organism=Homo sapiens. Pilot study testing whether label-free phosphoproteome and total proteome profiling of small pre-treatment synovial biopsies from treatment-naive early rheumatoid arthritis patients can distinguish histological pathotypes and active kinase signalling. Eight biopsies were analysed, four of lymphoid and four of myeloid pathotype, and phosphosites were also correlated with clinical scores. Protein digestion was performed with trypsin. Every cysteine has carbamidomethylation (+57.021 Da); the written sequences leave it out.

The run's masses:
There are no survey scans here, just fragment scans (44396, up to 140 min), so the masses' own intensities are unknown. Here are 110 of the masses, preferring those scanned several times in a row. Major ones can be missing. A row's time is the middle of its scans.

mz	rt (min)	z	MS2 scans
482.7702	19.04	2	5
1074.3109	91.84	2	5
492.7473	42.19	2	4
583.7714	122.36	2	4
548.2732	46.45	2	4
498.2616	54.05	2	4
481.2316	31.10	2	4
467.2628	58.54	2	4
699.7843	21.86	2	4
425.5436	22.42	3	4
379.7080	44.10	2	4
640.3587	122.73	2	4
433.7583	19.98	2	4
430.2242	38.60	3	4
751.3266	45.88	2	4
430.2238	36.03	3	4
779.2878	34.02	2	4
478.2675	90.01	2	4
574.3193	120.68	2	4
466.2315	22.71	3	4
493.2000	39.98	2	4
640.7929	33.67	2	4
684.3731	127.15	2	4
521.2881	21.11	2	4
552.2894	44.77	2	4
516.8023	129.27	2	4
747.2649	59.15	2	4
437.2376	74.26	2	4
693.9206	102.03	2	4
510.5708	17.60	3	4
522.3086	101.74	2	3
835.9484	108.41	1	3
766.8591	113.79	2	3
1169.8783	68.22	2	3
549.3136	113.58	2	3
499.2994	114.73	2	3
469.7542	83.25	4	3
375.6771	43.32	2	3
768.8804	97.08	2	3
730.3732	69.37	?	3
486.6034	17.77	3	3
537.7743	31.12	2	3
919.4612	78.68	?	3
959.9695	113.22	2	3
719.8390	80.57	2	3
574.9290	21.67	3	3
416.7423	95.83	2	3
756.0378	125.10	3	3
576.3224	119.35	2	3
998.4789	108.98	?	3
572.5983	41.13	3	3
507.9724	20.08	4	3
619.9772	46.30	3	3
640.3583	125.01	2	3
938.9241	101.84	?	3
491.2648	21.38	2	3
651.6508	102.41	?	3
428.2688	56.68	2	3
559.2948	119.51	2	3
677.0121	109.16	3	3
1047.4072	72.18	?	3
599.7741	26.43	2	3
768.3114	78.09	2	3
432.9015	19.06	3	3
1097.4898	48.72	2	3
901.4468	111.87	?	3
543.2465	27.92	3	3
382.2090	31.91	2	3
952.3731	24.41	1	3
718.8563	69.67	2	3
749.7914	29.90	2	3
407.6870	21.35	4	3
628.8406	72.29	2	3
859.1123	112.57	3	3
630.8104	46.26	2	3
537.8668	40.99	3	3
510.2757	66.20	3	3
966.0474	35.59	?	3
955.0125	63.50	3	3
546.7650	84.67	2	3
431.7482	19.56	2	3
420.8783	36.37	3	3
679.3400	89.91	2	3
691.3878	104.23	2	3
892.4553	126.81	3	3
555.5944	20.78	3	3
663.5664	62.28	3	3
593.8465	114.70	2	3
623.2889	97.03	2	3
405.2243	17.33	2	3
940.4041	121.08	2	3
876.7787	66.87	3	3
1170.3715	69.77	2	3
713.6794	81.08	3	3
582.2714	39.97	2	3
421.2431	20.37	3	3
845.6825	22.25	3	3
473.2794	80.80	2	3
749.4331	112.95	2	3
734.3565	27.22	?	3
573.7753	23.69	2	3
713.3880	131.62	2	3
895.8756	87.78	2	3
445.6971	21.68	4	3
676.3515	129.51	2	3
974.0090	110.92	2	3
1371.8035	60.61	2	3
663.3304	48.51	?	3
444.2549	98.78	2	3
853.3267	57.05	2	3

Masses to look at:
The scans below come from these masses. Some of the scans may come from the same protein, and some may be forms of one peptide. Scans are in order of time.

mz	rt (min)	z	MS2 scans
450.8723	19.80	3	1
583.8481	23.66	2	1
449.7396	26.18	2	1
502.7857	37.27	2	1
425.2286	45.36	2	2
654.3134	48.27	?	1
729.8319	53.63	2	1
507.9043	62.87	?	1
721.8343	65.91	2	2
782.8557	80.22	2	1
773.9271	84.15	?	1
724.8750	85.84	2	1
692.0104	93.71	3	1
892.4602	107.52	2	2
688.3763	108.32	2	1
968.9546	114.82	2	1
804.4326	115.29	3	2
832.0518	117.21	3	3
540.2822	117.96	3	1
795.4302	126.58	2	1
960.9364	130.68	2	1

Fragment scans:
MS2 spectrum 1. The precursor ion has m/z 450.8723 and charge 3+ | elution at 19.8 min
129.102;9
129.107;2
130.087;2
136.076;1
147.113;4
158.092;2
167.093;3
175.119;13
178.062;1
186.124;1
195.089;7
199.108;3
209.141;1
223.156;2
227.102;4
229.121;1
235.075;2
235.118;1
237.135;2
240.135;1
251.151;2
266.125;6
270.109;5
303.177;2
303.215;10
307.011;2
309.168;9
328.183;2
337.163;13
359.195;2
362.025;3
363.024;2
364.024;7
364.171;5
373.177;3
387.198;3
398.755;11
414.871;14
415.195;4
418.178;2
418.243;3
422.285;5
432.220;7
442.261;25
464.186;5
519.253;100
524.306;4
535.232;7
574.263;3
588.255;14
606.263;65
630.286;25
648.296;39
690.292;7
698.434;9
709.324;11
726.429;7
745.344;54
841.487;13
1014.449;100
Marked peaks:
175.119 → y1
303.177 → y2
432.220 → y3
519.253 → y4
648.296 → y5
745.344 → y6
373.177 → y6^2+
1014.449 → y9
337.163 → b4
606.263 → b7
158.092 → y1-17
415.195 → y3-17
630.286 → y5-18
364.171 → y6-18^2+
588.255 → b7-18
309.168 → a4
167.093 → internal-GH-28
195.089 → internal-GH
199.108 → internal-PE-28
227.102 → internal-PE
235.118 → internal-HP
266.125 → internal-AGH
270.109 → internal-PGD
Assignment: AAGHPGDPESQ(deam)QR (confidence 0.75) / AAGHPGDPESQQ(deam)R (confidence 0.25)
From: Talin-1 (TLN1, Q9Y490)

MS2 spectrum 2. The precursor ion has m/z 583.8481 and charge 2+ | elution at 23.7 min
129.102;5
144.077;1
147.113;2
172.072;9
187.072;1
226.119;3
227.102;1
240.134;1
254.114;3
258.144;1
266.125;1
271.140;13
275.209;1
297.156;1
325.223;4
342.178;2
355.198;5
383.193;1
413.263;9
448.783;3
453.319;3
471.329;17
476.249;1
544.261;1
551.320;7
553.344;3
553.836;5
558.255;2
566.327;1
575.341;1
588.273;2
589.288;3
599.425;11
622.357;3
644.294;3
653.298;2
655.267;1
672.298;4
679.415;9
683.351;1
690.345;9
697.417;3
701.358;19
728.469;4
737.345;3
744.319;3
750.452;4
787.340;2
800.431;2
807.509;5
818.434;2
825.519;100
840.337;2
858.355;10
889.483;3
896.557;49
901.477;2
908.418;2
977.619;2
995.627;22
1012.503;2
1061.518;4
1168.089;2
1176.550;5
Marked peaks:
147.113 → y1
275.209 → y2
471.329 → y4
599.425 → y5
728.469 → y6
825.519 → y7
413.263 → y7^2+
896.557 → y8
448.783 → y8^2+
995.627 → y9
172.072 → b1
271.140 → b2
342.178 → b3
129.102 → y1-18
453.319 → y4-18
807.509 → y7-18
977.619 → y9-18
254.114 → b2-17
144.077 → a1
575.341 → p-17^2+
227.102 → internal-PE
240.134 → internal-EK-18
258.144 → internal-EK
325.223 → internal-KPV
355.198 → internal-PEK
551.320 → internal-PEKPV
679.415 → internal-PEKPVK
Assignment: (carb)-QVAPEKPVKK (confidence 0.90)
From: Activated RNA polymerase II transcriptional coactivator p15 (SUB1, P53999)

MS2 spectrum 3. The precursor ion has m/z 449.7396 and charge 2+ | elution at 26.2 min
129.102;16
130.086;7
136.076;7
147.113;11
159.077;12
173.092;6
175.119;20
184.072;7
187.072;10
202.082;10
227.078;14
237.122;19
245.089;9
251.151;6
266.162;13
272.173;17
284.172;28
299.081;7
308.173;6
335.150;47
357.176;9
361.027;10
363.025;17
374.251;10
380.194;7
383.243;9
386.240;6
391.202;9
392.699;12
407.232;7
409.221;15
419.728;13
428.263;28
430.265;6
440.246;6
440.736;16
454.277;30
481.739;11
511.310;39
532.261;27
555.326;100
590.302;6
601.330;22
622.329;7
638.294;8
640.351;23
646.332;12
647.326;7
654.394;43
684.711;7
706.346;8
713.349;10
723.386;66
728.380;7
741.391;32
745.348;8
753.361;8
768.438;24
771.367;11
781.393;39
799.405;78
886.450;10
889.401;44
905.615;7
Marked peaks:
147.113 → y1
284.172 → y2
383.243 → y3
454.277 → y4
555.326 → y5
654.394 → y6
768.438 → y7
245.089 → b2
129.102 → y1-18
130.086 → y1-17
266.162 → y2-18
227.078 → b2-18
440.736 → p-18^2+
308.173 → internal-AVH
409.221 → internal-TAVH
Assignment: (carb)-SNVTAVHK (confidence 0.90)
From: Isocitrate dehydrogenase [NAD] subunit alpha, mitochondrial (IDH3A, P50213)

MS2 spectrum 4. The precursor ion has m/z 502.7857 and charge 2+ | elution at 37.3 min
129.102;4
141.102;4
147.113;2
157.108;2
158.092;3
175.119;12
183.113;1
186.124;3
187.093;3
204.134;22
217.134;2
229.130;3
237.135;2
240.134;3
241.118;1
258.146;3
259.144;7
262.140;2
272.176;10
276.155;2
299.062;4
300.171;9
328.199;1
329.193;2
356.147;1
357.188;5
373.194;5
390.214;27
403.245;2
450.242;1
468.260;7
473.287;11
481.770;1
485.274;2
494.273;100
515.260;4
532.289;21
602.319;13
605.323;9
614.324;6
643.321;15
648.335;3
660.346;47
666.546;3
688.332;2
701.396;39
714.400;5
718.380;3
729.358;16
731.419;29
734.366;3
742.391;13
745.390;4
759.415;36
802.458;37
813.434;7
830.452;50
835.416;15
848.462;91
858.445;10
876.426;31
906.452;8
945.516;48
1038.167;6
Marked peaks:
175.119 → y1
473.287 → y4
602.319 → y5
701.396 → y6
848.462 → y7
403.245 → b3
532.289 → b4
660.346 → b5
759.415 → b6
830.452 → b7
157.108 → y1-18
158.092 → y1-17
229.130 → y2-17
328.199 → y3-17
515.260 → b4-17
643.321 → b5-17
742.391 → b6-17
731.419 → a6
802.458 → a7
494.273 → p-17^2+
Assignment: RFVEQVAR (confidence 0.99)
From: Collagen alpha-2(VI) chain (COL6A2, P12110)

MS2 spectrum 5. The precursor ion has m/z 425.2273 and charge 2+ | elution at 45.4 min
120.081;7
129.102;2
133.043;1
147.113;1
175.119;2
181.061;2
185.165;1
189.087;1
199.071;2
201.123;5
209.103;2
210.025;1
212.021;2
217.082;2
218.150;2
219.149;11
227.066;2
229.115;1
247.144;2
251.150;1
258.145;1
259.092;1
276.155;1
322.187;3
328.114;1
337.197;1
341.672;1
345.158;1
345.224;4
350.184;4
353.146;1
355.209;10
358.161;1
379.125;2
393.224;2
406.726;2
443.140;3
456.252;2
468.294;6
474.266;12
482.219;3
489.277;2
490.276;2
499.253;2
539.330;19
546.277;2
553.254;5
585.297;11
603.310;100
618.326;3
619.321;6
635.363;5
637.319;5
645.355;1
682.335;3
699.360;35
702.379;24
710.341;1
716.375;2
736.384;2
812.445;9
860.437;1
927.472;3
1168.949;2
Marked peaks:
175.119 → y1
345.224 → y3
474.266 → y4
603.310 → y5
702.379 → y6
247.144 → b2
585.297 → y5-18
219.149 → a2
259.092 → internal-EQ(deam)
358.161 → internal-VEQ(deam)
120.081 → F immonium
Assignment: FVEQ(deam)VAR (confidence 0.99)
From: Collagen alpha-2(VI) chain (COL6A2, P12110)

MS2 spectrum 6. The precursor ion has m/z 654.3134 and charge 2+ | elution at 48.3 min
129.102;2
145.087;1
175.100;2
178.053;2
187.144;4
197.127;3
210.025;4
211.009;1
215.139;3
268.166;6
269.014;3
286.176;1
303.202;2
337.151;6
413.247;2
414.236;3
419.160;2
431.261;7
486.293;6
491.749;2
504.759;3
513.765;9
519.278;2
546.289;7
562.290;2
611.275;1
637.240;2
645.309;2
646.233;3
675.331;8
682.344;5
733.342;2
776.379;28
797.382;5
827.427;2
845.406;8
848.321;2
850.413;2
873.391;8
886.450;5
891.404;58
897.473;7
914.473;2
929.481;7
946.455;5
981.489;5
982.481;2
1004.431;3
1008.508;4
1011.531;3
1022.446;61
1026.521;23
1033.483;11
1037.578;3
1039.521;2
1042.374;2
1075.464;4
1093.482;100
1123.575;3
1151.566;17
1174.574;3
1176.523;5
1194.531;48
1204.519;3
Marked peaks:
303.202 → y3
431.261 → y4
546.289 → y5
675.331 → y6
776.379 → y7
891.404 → y8
1022.446 → y9
1093.482 → y10
1194.531 → y11
215.139 → b2
286.176 → b3
129.102 → y1-18
414.236 → y4-17
873.391 → y8-18
1004.431 → y9-18
1075.464 → y10-18
1176.523 → y11-18
197.127 → b2-18
268.166 → b3-18
187.144 → a2
645.309 → p-18^2+
419.160 → internal-TAMD
Assignment: ITAMDTEDQGVK (confidence 0.99)
From: Ran-binding protein 3 (RANBP3, Q9H6Z4)

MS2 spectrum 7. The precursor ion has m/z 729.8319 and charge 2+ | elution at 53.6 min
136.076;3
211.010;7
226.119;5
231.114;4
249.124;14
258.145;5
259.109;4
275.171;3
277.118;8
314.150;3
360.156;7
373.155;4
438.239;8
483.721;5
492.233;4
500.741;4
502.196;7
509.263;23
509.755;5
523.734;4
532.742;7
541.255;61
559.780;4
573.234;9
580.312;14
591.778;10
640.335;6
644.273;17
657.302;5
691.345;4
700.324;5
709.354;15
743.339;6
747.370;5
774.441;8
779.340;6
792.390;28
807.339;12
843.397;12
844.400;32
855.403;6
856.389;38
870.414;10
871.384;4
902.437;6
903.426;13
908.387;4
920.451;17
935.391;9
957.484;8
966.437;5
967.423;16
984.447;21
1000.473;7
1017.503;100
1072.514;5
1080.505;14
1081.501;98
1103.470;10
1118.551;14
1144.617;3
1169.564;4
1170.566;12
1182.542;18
Marked peaks:
275.171 → y2
438.239 → y3
580.312 → y5
709.354 → y6
856.389 → y7
984.447 → y8
1081.501 → y9
541.255 → y9^2+
1182.542 → y10
591.778 → y10^2+
277.118 → b2
258.145 → y2-17
792.390 → y7-64
920.451 → y8-64
967.423 → y8-17
1017.503 → y9-64
532.742 → y9-17^2+
1118.551 → y10-64
559.780 → y10-64^2+
259.109 → b2-18
360.156 → b3-18
249.124 → a2
226.119 → internal-PQ
373.155 → internal-PQM(ox)
502.196 → internal-PQM(ox)Q(deam)
573.234 → internal-PQM(ox)Q(deam)A
644.273 → internal-PQM(ox)Q(deam)AA
136.076 → Y immonium
Assignment: EFTPQM(ox)Q(deam)AAYQK (confidence 0.98)
From: Hemoglobin subunit delta (HBD, P02042) (or a close relative)

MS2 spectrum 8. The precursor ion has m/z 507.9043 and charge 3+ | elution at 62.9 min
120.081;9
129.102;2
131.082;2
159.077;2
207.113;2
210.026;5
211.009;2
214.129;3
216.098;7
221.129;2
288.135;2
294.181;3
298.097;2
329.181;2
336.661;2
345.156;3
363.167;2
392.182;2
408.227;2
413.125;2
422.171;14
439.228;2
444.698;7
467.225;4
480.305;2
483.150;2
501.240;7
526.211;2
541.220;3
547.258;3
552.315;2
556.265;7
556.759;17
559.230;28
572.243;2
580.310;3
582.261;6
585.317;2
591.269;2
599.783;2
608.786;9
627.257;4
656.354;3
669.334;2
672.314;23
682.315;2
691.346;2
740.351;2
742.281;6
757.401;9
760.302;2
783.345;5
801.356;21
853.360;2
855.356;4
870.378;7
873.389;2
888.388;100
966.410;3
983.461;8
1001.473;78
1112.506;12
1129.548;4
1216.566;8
Marked peaks:
422.171 → y3
559.230 → y4
672.314 → y5
336.661 → y5^2+
801.356 → y6
888.388 → y7
444.698 → y7^2+
1001.473 → y8
501.240 → y8^2+
1216.566 → y10
608.786 → y10^2+
682.315 → y11^2+
159.077 → b2
129.102 → y1-18
541.220 → y4-18
783.345 → y6-18
870.378 → y7-18
983.461 → y8-18
1112.506 → y9-17
556.265 → y9-18^2+
556.759 → y9-17^2+
599.783 → y10-18^2+
288.135 → b3-18
131.082 → a2
216.098 → internal-SQ
298.097 → internal-HC
329.181 → internal-SQL
345.156 → internal-FSQ-18
363.167 → internal-FSQ
413.125 → internal-HCD
467.225 → internal-SELH
526.211 → internal-LHCD
120.081 → F immonium
Assignment: GTFSQLSELHCDK (confidence 0.99)
From: Hemoglobin subunit delta (HBD, P02042) (or a close relative)

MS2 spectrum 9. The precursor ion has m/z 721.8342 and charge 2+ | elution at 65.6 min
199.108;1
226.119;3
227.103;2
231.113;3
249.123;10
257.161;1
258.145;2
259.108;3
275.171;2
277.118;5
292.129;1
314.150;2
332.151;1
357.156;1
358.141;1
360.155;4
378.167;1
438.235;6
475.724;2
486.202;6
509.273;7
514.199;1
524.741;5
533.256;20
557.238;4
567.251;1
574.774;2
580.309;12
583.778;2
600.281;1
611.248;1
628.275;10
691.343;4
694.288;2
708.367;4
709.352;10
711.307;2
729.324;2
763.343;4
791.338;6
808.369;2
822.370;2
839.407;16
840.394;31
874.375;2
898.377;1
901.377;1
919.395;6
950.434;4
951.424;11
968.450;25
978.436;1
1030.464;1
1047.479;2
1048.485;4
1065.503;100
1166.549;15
Against scan 7, this peptide measures about 16.00 Da lighter. Recurring here: that scan's b2, y2, y3, y5 and y6. Shifted by that mass, divided by the ion's charge: that scan's y7 to 840.394, y8 to 968.450, y9 to 1065.503, y9^2+ to 533.256, y10 to 1166.549.
Marked peaks:
275.171 → y2
438.235 → y3
509.273 → y4
580.309 → y5
709.352 → y6
840.394 → y7
968.450 → y8
1065.503 → y9
533.256 → y9^2+
1166.549 → y10
583.778 → y10^2+
277.118 → b2
378.167 → b3
257.161 → y2-18
258.145 → y2-17
951.424 → y8-17
1048.485 → y9-17
524.741 → y9-17^2+
574.774 → y10-18^2+
259.108 → b2-18
360.155 → b3-18
249.123 → a2
199.108 → internal-TP
226.119 → internal-PQ
292.129 → internal-YQ
486.202 → internal-PQMQ(deam)
557.238 → internal-PQMQ(deam)A
628.275 → internal-PQMQ(deam)AA
Assignment: EFTPQMQ(deam)AAYQK (confidence 0.75) / EFTPQ(deam)MQAAYQK (confidence 0.20)
From: Hemoglobin subunit delta (HBD, P02042) (or a close relative)

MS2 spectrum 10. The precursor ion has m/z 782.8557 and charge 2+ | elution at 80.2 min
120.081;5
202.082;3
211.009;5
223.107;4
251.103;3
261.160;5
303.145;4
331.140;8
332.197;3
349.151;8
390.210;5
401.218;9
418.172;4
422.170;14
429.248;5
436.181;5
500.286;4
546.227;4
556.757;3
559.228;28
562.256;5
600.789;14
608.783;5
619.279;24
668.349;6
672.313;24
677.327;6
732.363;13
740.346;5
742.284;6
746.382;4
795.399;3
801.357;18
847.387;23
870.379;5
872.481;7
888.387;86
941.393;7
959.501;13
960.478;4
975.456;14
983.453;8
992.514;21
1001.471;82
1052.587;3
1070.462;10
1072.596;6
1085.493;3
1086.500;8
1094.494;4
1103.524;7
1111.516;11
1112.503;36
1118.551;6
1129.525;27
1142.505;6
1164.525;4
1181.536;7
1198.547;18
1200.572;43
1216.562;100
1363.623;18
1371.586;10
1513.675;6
Against scan 8, this peptide measures about 43.01 Da heavier. The peaks in common include scan 8's y3, y4, y5, y6, y7, y8, y10 and y10^2+. Moved by the same mass: scan 8's b2 to 202.082.
Marked peaks:
422.170 → y3
559.228 → y4
672.313 → y5
801.357 → y6
888.387 → y7
1001.471 → y8
1129.525 → y9
1216.562 → y10
608.783 → y10^2+
1363.623 → y11
202.082 → b2
349.151 → b3
436.181 → b4
677.327 → b6
870.379 → y7-18
983.453 → y8-18
1111.516 → y9-18
1112.503 → y9-17
556.757 → y9-17^2+
1198.547 → y10-18
331.140 → b3-18
418.172 → b4-18
546.227 → b5-18
120.081 → F immonium
Assignment: (carb)-GTFSQLSELHCDK (confidence 0.85)
From: Hemoglobin subunit delta (HBD, P02042) (or a close relative)

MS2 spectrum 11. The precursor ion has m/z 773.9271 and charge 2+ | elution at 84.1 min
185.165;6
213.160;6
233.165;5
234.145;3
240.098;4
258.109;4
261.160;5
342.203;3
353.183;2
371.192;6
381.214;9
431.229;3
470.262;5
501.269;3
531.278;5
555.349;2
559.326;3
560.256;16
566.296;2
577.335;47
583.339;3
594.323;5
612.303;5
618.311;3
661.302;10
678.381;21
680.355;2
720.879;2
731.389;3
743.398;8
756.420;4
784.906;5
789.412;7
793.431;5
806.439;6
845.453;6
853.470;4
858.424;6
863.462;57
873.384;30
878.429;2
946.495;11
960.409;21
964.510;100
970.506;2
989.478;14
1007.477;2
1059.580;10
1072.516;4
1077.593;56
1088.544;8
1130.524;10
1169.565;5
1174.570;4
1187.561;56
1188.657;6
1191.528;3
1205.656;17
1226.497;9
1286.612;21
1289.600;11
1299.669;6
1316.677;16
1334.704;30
Marked peaks:
234.145 → y2
381.214 → y3
577.335 → y5
678.381 → y6
806.439 → y7
863.462 → y8
964.510 → y9
1077.593 → y10
1205.656 → y11
1334.704 → y12
213.160 → b2
342.203 → b3
470.262 → b4
559.326 → y5-18
789.412 → y7-17
845.453 → y8-18
946.495 → y9-18
1059.580 → y10-18
594.323 → y11-18^2+
1316.677 → y12-18
185.165 → a2
240.098 → internal-EQ-18
258.109 → internal-EQ
353.183 → internal-LEQ-18
371.192 → internal-LEQ
431.229 → internal-PVFS
Assignment: VLEQLTGQTPVFSK (confidence 0.99)
From: Large ribosomal subunit protein uL5 (RPL11, P62913)

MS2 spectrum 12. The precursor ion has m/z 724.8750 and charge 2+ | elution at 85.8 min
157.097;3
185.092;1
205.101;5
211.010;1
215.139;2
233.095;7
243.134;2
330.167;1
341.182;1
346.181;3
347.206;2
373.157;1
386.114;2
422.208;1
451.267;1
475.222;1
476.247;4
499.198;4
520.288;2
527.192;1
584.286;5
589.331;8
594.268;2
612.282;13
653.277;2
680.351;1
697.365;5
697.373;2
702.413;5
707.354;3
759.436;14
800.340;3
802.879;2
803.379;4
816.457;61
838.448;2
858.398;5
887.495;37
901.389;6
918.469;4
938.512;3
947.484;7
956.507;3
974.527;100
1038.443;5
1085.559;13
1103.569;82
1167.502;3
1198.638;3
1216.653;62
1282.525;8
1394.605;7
Marked peaks:
347.206 → y3
476.247 → y4
589.331 → y5
702.413 → y6
759.436 → y7
816.457 → y8
887.495 → y9
974.527 → y10
1103.569 → y11
1216.653 → y12
233.095 → b2
346.181 → b3
475.222 → b4
1085.559 → y11-18
1198.638 → y12-18
205.101 → a2
215.139 → internal-LE-28
243.134 → internal-LE
330.167 → internal-LES
Assignment: TMLESAGGLIQ(deam)TAR (confidence 0.99)
From: Talin-1 (TLN1, Q9Y490)

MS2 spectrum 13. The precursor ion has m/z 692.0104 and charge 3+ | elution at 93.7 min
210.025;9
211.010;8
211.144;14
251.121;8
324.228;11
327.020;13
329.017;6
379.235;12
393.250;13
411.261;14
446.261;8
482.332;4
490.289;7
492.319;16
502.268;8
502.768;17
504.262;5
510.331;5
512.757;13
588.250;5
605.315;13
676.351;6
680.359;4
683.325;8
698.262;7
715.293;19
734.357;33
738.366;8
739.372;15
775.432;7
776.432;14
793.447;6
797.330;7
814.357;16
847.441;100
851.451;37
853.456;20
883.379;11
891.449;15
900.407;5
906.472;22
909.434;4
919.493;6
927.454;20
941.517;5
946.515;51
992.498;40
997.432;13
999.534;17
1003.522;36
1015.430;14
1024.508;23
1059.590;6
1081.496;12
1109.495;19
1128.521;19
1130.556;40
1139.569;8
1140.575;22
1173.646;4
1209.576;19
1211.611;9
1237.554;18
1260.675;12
Marked peaks:
490.289 → y4
605.315 → y5
734.357 → y6
847.441 → y7
946.515 → y8
1059.590 → y9
1173.646 → y10
1260.675 → y11
680.359 → y12^2+
715.293 → b6
814.357 → b7
1015.430 → b9
1128.521 → b10
698.262 → b6-17
797.330 → b7-17
883.379 → b8-18
997.432 → b9-18
1209.576 → b11-18
Assignment: VENQ(deam)ENVSNLVIEDTELK (confidence 0.45) / VEN(deam)QENVSNLVIEDTELK (confidence 0.40) / VENQEN(deam)VSNLVIEDTELK (confidence 0.10)
From: Adenylyl cyclase-associated protein 1 (CAP1, Q01518)

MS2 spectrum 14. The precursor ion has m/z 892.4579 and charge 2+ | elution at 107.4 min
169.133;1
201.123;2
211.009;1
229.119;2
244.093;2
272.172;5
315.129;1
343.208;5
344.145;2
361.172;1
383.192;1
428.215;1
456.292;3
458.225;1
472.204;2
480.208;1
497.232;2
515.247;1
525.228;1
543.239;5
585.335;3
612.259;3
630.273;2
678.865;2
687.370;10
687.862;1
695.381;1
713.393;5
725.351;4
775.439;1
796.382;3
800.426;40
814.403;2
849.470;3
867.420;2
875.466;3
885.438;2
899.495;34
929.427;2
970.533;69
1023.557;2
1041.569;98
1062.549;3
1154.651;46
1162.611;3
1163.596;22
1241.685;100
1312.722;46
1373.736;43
Marked peaks:
272.172 → y2
343.208 → y3
456.292 → y4
585.335 → y5
713.393 → y6
800.426 → y7
899.495 → y8
970.533 → y9
1041.569 → y10
1154.651 → y11
1241.685 → y12
1312.722 → y13
229.119 → b2
344.145 → b3
472.204 → b4
543.239 → b5
630.273 → b6
885.438 → b9
1023.557 → y10-18
525.228 → b5-18
612.259 → b6-18
725.351 → b7-18
796.382 → b8-18
867.420 → b9-18
201.123 → a2
515.247 → a5
244.093 → internal-DQ
315.129 → internal-DQA
428.215 → internal-LDQA
458.225 → internal-SQQ(deam)L
Assignment: DLDQASLAAVSQQ(deam)LAPR (confidence 0.85)
From: Talin-1 (TLN1, Q9Y490)

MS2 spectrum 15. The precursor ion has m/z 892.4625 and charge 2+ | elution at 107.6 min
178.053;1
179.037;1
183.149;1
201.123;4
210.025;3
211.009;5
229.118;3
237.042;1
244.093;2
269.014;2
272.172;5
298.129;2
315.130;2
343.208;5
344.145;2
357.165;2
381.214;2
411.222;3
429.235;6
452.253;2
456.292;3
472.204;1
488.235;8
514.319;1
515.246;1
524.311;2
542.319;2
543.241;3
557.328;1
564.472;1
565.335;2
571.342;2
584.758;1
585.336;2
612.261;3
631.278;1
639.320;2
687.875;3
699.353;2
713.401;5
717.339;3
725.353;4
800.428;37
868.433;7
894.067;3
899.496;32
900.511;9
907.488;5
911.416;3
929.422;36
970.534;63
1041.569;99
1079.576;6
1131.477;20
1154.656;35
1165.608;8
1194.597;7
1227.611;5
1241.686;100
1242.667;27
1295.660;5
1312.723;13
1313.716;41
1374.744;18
The same precursor as scan 14 and at about the same time. Recurring here: scan 14's y6, y7, y8, y9, y10, y11, y12 and y13.
Marked peaks:
272.172 → y2
343.208 → y3
456.292 → y4
585.336 → y5
713.401 → y6
800.428 → y7
899.496 → y8
970.534 → y9
1041.569 → y10
1154.656 → y11
1241.686 → y12
1312.723 → y13
229.118 → b2
344.145 → b3
472.204 → b4
543.241 → b5
612.261 → b6-18
725.353 → b7-18
201.123 → a2
515.246 → a5
244.093 → internal-DQ
315.130 → internal-DQA
411.222 → internal-Q(deam)LAP
Assignment: DLDQASLAAVSQQ(deam)LAPR (confidence 0.95)
From: Talin-1 (TLN1, Q9Y490)

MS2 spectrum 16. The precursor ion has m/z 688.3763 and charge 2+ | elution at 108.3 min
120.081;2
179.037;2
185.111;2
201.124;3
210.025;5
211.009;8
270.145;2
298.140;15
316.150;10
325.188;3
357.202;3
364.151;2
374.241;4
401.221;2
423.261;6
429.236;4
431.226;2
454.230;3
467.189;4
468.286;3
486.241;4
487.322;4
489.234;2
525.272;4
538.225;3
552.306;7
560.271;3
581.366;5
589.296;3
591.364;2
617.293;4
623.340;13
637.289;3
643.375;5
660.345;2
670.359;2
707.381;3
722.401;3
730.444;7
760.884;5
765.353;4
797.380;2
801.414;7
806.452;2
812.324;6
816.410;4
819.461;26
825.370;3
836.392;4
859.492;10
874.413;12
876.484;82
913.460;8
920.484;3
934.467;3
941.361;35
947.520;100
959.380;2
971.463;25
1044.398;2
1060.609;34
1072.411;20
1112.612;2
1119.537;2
Marked peaks:
423.261 → y3
552.306 → y4
623.340 → y5
722.401 → y6
819.461 → y7
876.484 → y8
947.520 → y9
1060.609 → y10
316.150 → b3
429.236 → b4
298.140 → b3-18
806.452 → b9-18
201.124 → internal-SL
325.188 → internal-AGPV
364.151 → internal-AEY
560.271 → internal-PVAEY
Assignment: DSLLAGPVAEYLK (confidence 0.99)
From: Adenylyl cyclase-associated protein 1 (CAP1, Q01518)

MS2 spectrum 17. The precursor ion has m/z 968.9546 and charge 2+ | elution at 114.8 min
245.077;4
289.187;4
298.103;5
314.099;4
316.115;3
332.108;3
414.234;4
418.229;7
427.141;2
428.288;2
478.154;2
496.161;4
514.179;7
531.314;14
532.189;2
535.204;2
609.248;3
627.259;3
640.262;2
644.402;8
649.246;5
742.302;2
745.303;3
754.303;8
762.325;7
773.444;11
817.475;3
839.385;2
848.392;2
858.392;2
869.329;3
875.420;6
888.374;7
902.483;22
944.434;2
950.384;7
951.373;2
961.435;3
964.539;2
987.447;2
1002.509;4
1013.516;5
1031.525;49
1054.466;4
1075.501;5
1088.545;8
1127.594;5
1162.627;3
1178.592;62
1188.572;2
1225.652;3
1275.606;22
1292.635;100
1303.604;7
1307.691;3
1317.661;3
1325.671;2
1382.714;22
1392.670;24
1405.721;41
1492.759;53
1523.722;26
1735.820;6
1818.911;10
Marked peaks:
289.187 → y3
418.229 → y4
531.314 → y5
644.402 → y6
773.444 → y7
902.483 → y8
1031.525 → y9
1178.592 → y10
1292.635 → y11
1405.721 → y12
1492.759 → y13
316.115 → b3
532.189 → b5
1013.516 → y9-18
1275.606 → y11-17
298.103 → b3-18
514.179 → b5-18
627.259 → b6-18
888.374 → b8-18
245.077 → internal-DE
314.099 → internal-DES-18
332.108 → internal-DES
535.204 → internal-FEEQ(deam)
Assignment: EADESLNFEEQ(deam)ILEAAK (confidence 0.99)
From: Talin-1 (TLN1, Q9Y490)

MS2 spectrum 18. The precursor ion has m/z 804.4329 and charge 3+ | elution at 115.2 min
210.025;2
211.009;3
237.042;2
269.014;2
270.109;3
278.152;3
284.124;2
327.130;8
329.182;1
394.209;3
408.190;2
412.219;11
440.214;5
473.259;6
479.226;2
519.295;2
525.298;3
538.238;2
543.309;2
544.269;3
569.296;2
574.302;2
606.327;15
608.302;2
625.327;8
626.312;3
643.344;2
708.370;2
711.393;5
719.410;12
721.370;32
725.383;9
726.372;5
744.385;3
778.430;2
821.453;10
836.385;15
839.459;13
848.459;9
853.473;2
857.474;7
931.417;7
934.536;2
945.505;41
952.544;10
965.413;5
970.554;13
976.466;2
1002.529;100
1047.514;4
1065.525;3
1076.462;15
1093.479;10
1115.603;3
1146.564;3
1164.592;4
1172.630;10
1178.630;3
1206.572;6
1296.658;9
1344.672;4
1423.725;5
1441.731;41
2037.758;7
Marked peaks:
278.152 → y2
519.295 → y5
606.327 → y6
719.410 → y7
848.459 → y8
945.505 → y9
473.259 → y9^2+
1002.529 → y10
1115.603 → y11
1172.630 → y12
1344.672 → y14
1441.731 → y15
721.370 → y15^2+
544.269 → b6
643.344 → b7
744.385 → b8
857.474 → b9
970.554 → b10
1296.658 → b14
1423.725 → y15-18
625.327 → b7-18
626.312 → b7-17
726.372 → b8-18
839.459 → b9-18
952.544 → b10-18
270.109 → internal-PGD
284.124 → internal-GPE
327.130 → internal-PGDG
329.182 → internal-VQT
440.214 → internal-PGDGI
Assignment: TGGVQTVTLIPGDGIGPEISAAVMK (confidence 0.99)
From: Isocitrate dehydrogenase [NAD] subunit alpha, mitochondrial (IDH3A, P50213)

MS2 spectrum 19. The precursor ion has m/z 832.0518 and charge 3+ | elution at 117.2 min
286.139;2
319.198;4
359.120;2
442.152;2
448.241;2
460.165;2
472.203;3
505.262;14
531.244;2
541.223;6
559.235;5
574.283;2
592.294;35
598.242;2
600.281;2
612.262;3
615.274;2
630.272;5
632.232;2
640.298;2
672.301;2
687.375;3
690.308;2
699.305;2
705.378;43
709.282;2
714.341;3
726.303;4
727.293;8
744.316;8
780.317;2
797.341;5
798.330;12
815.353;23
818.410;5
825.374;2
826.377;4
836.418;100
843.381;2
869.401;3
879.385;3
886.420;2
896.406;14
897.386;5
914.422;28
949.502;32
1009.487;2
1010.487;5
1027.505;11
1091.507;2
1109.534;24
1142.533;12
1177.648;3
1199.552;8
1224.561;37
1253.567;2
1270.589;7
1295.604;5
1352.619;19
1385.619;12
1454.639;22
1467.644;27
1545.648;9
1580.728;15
Marked peaks:
319.198 → y3
448.241 → y4
505.262 → y5
592.294 → y6
705.378 → y7
836.418 → y8
949.502 → y9
1109.534 → y10
1224.561 → y11
1295.604 → y12
1352.619 → y13
1467.644 → y14
1580.728 → y15
460.165 → b5
559.235 → b6
630.272 → b7
744.316 → b8
815.353 → b9
914.422 → b10
1027.505 → b11
1142.533 → b12
1199.552 → b13
1270.589 → b14
1385.619 → b15
1545.648 → b16
574.283 → y6-18
818.410 → y8-18
442.152 → b5-18
541.223 → b6-18
612.262 → b7-18
726.303 → b8-18
727.293 → b8-17
797.341 → b9-18
798.330 → b9-17
896.406 → b10-18
897.386 → b10-17
1009.487 → b11-18
1010.487 → b11-17
1253.567 → b14-17
531.244 → a6
826.377 → p-17^3+
286.139 → internal-DVA
359.120 → internal-DGAD
Assignment: AEGSDVANAVLDGADCIMLSGETAK (confidence 0.99)
From: Pyruvate kinase PKM (PKM, P14618)

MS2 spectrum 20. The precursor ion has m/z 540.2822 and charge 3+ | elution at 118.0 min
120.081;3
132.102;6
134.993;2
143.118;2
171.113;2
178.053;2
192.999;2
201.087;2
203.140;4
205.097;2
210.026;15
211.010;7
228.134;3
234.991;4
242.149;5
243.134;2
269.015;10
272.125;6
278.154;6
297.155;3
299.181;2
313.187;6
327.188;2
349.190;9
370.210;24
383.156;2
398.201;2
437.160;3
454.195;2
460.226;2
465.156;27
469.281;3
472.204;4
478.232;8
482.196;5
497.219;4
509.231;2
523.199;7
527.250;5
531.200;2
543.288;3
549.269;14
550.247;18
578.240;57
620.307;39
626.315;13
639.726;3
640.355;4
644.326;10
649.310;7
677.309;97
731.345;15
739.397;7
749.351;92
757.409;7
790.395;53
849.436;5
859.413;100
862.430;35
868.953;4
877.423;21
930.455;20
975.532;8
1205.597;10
Marked peaks:
278.154 → y2
349.190 → y3
478.232 → y4
549.269 → y5
620.307 → y6
749.351 → y7
862.430 → y8
1205.597 → y11
171.113 → b2
228.134 → b3
644.326 → b7
757.409 → b8
460.226 → y4-18
731.345 → y7-18
297.155 → b4-18
626.315 → b7-18
739.397 → b8-18
143.118 → a2
272.125 → internal-Q(deam)AA
Assignment: VAGSVTELIQ(deam)AAEAMK (confidence 0.99)
From: Talin-1 (TLN1, Q9Y490)

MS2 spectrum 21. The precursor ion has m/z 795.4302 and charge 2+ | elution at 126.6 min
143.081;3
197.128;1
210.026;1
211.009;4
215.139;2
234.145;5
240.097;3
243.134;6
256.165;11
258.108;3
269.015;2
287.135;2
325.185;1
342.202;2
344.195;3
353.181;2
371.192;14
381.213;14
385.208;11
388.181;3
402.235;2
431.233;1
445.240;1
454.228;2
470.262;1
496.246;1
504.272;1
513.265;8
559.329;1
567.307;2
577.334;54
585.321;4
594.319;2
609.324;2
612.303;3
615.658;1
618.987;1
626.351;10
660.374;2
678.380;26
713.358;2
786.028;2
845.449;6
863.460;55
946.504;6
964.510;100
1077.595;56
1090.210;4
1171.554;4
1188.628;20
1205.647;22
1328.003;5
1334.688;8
Relative to scan 11, the neutral mass is about 43.01 Da heavier. The peaks in common include that scan's y3, y5, y6, y8, y9, y10, y11 and y12. Shifted by that mass: scan 11's b2 to 256.165, b3 to 385.208, b4 to 513.265.
Marked peaks:
234.145 → y2
381.213 → y3
577.334 → y5
678.380 → y6
863.460 → y8
964.510 → y9
1077.595 → y10
1205.647 → y11
1334.688 → y12
143.081 → b1
256.165 → b2
385.208 → b3
513.265 → b4
626.351 → b5
559.329 → y5-18
660.374 → y6-18
845.449 → y8-18
946.504 → y9-18
1188.628 → y11-17
594.319 → y11-18^2+
609.324 → b5-17
197.128 → internal-PV
215.139 → internal-LT
240.097 → internal-EQ-18
243.134 → internal-LE
258.108 → internal-EQ
287.135 → internal-TGQ
344.195 → internal-PVF
353.181 → internal-LEQ-18
371.192 → internal-LEQ
388.181 → internal-TGQT
Assignment: (carb)-VLEQLTGQTPVFSK (confidence 0.85)
From: Large ribosomal subunit protein uL5 (RPL11, P62913)

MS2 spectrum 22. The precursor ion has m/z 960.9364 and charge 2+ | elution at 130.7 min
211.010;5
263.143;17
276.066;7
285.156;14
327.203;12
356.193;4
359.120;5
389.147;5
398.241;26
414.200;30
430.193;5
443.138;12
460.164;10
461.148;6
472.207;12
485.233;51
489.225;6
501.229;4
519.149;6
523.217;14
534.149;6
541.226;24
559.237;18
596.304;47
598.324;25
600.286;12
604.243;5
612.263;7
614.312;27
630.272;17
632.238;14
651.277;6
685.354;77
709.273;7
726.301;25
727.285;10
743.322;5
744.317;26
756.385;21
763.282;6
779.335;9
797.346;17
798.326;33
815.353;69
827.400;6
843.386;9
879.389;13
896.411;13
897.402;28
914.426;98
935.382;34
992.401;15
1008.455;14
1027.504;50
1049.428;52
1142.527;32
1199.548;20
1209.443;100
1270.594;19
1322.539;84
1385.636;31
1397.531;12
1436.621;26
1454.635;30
Relative to scan 19, the neutral mass is about 573.28 Da lighter. Recurring here: that scan's b8, b9, b10, b11, b12, b13, b14 and b15. Shifted by that mass: scan 19's y8 to 263.143 (y2 here), y11 to 651.277 (y5 here), y13 to 779.335 (y7 here).
Marked peaks:
263.143 → y2
651.277 → y5
779.335 → y7
460.164 → b5
559.237 → b6
630.272 → b7
744.317 → b8
815.353 → b9
914.426 → b10
1027.504 → b11
1142.527 → b12
1199.548 → b13
1270.594 → b14
1385.636 → b15
541.226 → b6-18
612.263 → b7-18
726.301 → b8-18
727.285 → b8-17
797.346 → b9-18
798.326 → b9-17
896.411 → b10-18
897.402 → b10-17
285.156 → internal-VAN
356.193 → internal-VANA
359.120 → internal-DGAD
389.147 → internal-DCI
398.241 → internal-NAVL
Assignment: AEGSDVANAVLDGADCIML (confidence 0.99)
From: Pyruvate kinase PKM (PKM, P14618)

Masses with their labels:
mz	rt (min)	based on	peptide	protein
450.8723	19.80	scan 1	AAGHPGDPESQ(deam)QR (site uncertain)	TLN1
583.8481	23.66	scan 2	(carb)-QVAPEKPVKK	SUB1
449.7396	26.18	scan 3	(carb)-SNVTAVHK	IDH3A
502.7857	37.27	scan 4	RFVEQVAR	COL6A2
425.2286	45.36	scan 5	FVEQ(deam)VAR	COL6A2
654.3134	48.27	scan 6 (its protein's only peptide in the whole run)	ITAMDTEDQGVK	RANBP3 (rests on one peptide)
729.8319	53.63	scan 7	EFTPQM(ox)Q(deam)AAYQK	HBD (or a close relative)
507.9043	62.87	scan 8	GTFSQLSELHCDK	HBD (or a close relative)
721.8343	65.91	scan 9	EFTPQMQ(deam)AAYQK (site uncertain)	HBD (or a close relative)
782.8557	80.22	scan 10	(carb)-GTFSQLSELHCDK	HBD (or a close relative)
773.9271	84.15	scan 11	VLEQLTGQTPVFSK	RPL11
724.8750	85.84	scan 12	TMLESAGGLIQ(deam)TAR	TLN1
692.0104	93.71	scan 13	VENQ(deam)ENVSNLVIEDTELK (site uncertain)	CAP1
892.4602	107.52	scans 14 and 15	DLDQASLAAVSQQ(deam)LAPR	TLN1
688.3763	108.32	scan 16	DSLLAGPVAEYLK	CAP1
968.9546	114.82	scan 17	EADESLNFEEQ(deam)ILEAAK	TLN1
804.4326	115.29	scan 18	TGGVQTVTLIPGDGIGPEISAAVMK	IDH3A
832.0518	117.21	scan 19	AEGSDVANAVLDGADCIMLSGETAK	PKM
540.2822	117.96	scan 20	VAGSVTELIQ(deam)AAEAMK	TLN1
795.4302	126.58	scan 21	(carb)-VLEQLTGQTPVFSK	RPL11
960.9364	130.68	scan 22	AEGSDVANAVLDGADCIML	PKM

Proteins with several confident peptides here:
- Scans 1, 12, 14, 15, 17 and 20: 5 peptides of Talin-1 (TLN1, Q9Y490). These scans cover residues 1172-1184, 1605-1618, 1674-1690, 2276-2291 and 2334-2350 of its 2541 residues.
- Scans 3 and 18: 2 peptides of Isocitrate dehydrogenase [NAD] subunit alpha, mitochondrial (IDH3A, P50213). These scans cover residues 28-52 and 193-200 of its 366 residues.
- Scans 4 and 5: 2 peptides of Collagen alpha-2(VI) chain (COL6A2, P12110). These scans cover residues 854-861 of its 1019 residues.
- Scans 7, 8, 9 and 10: 2 peptides of Hemoglobin subunit delta (HBD, P02042). These scans cover residues 84-96 and 122-133 of its 147 residues.
- Scans 13 and 16: 2 peptides of Adenylyl cyclase-associated protein 1 (CAP1, Q01518). These scans cover residues 48-60 and 331-348 of its 475 residues.
- Scans 19 and 22: 2 peptides of Pyruvate kinase PKM (PKM, P14618). These scans cover residues 343-367 of its 531 residues.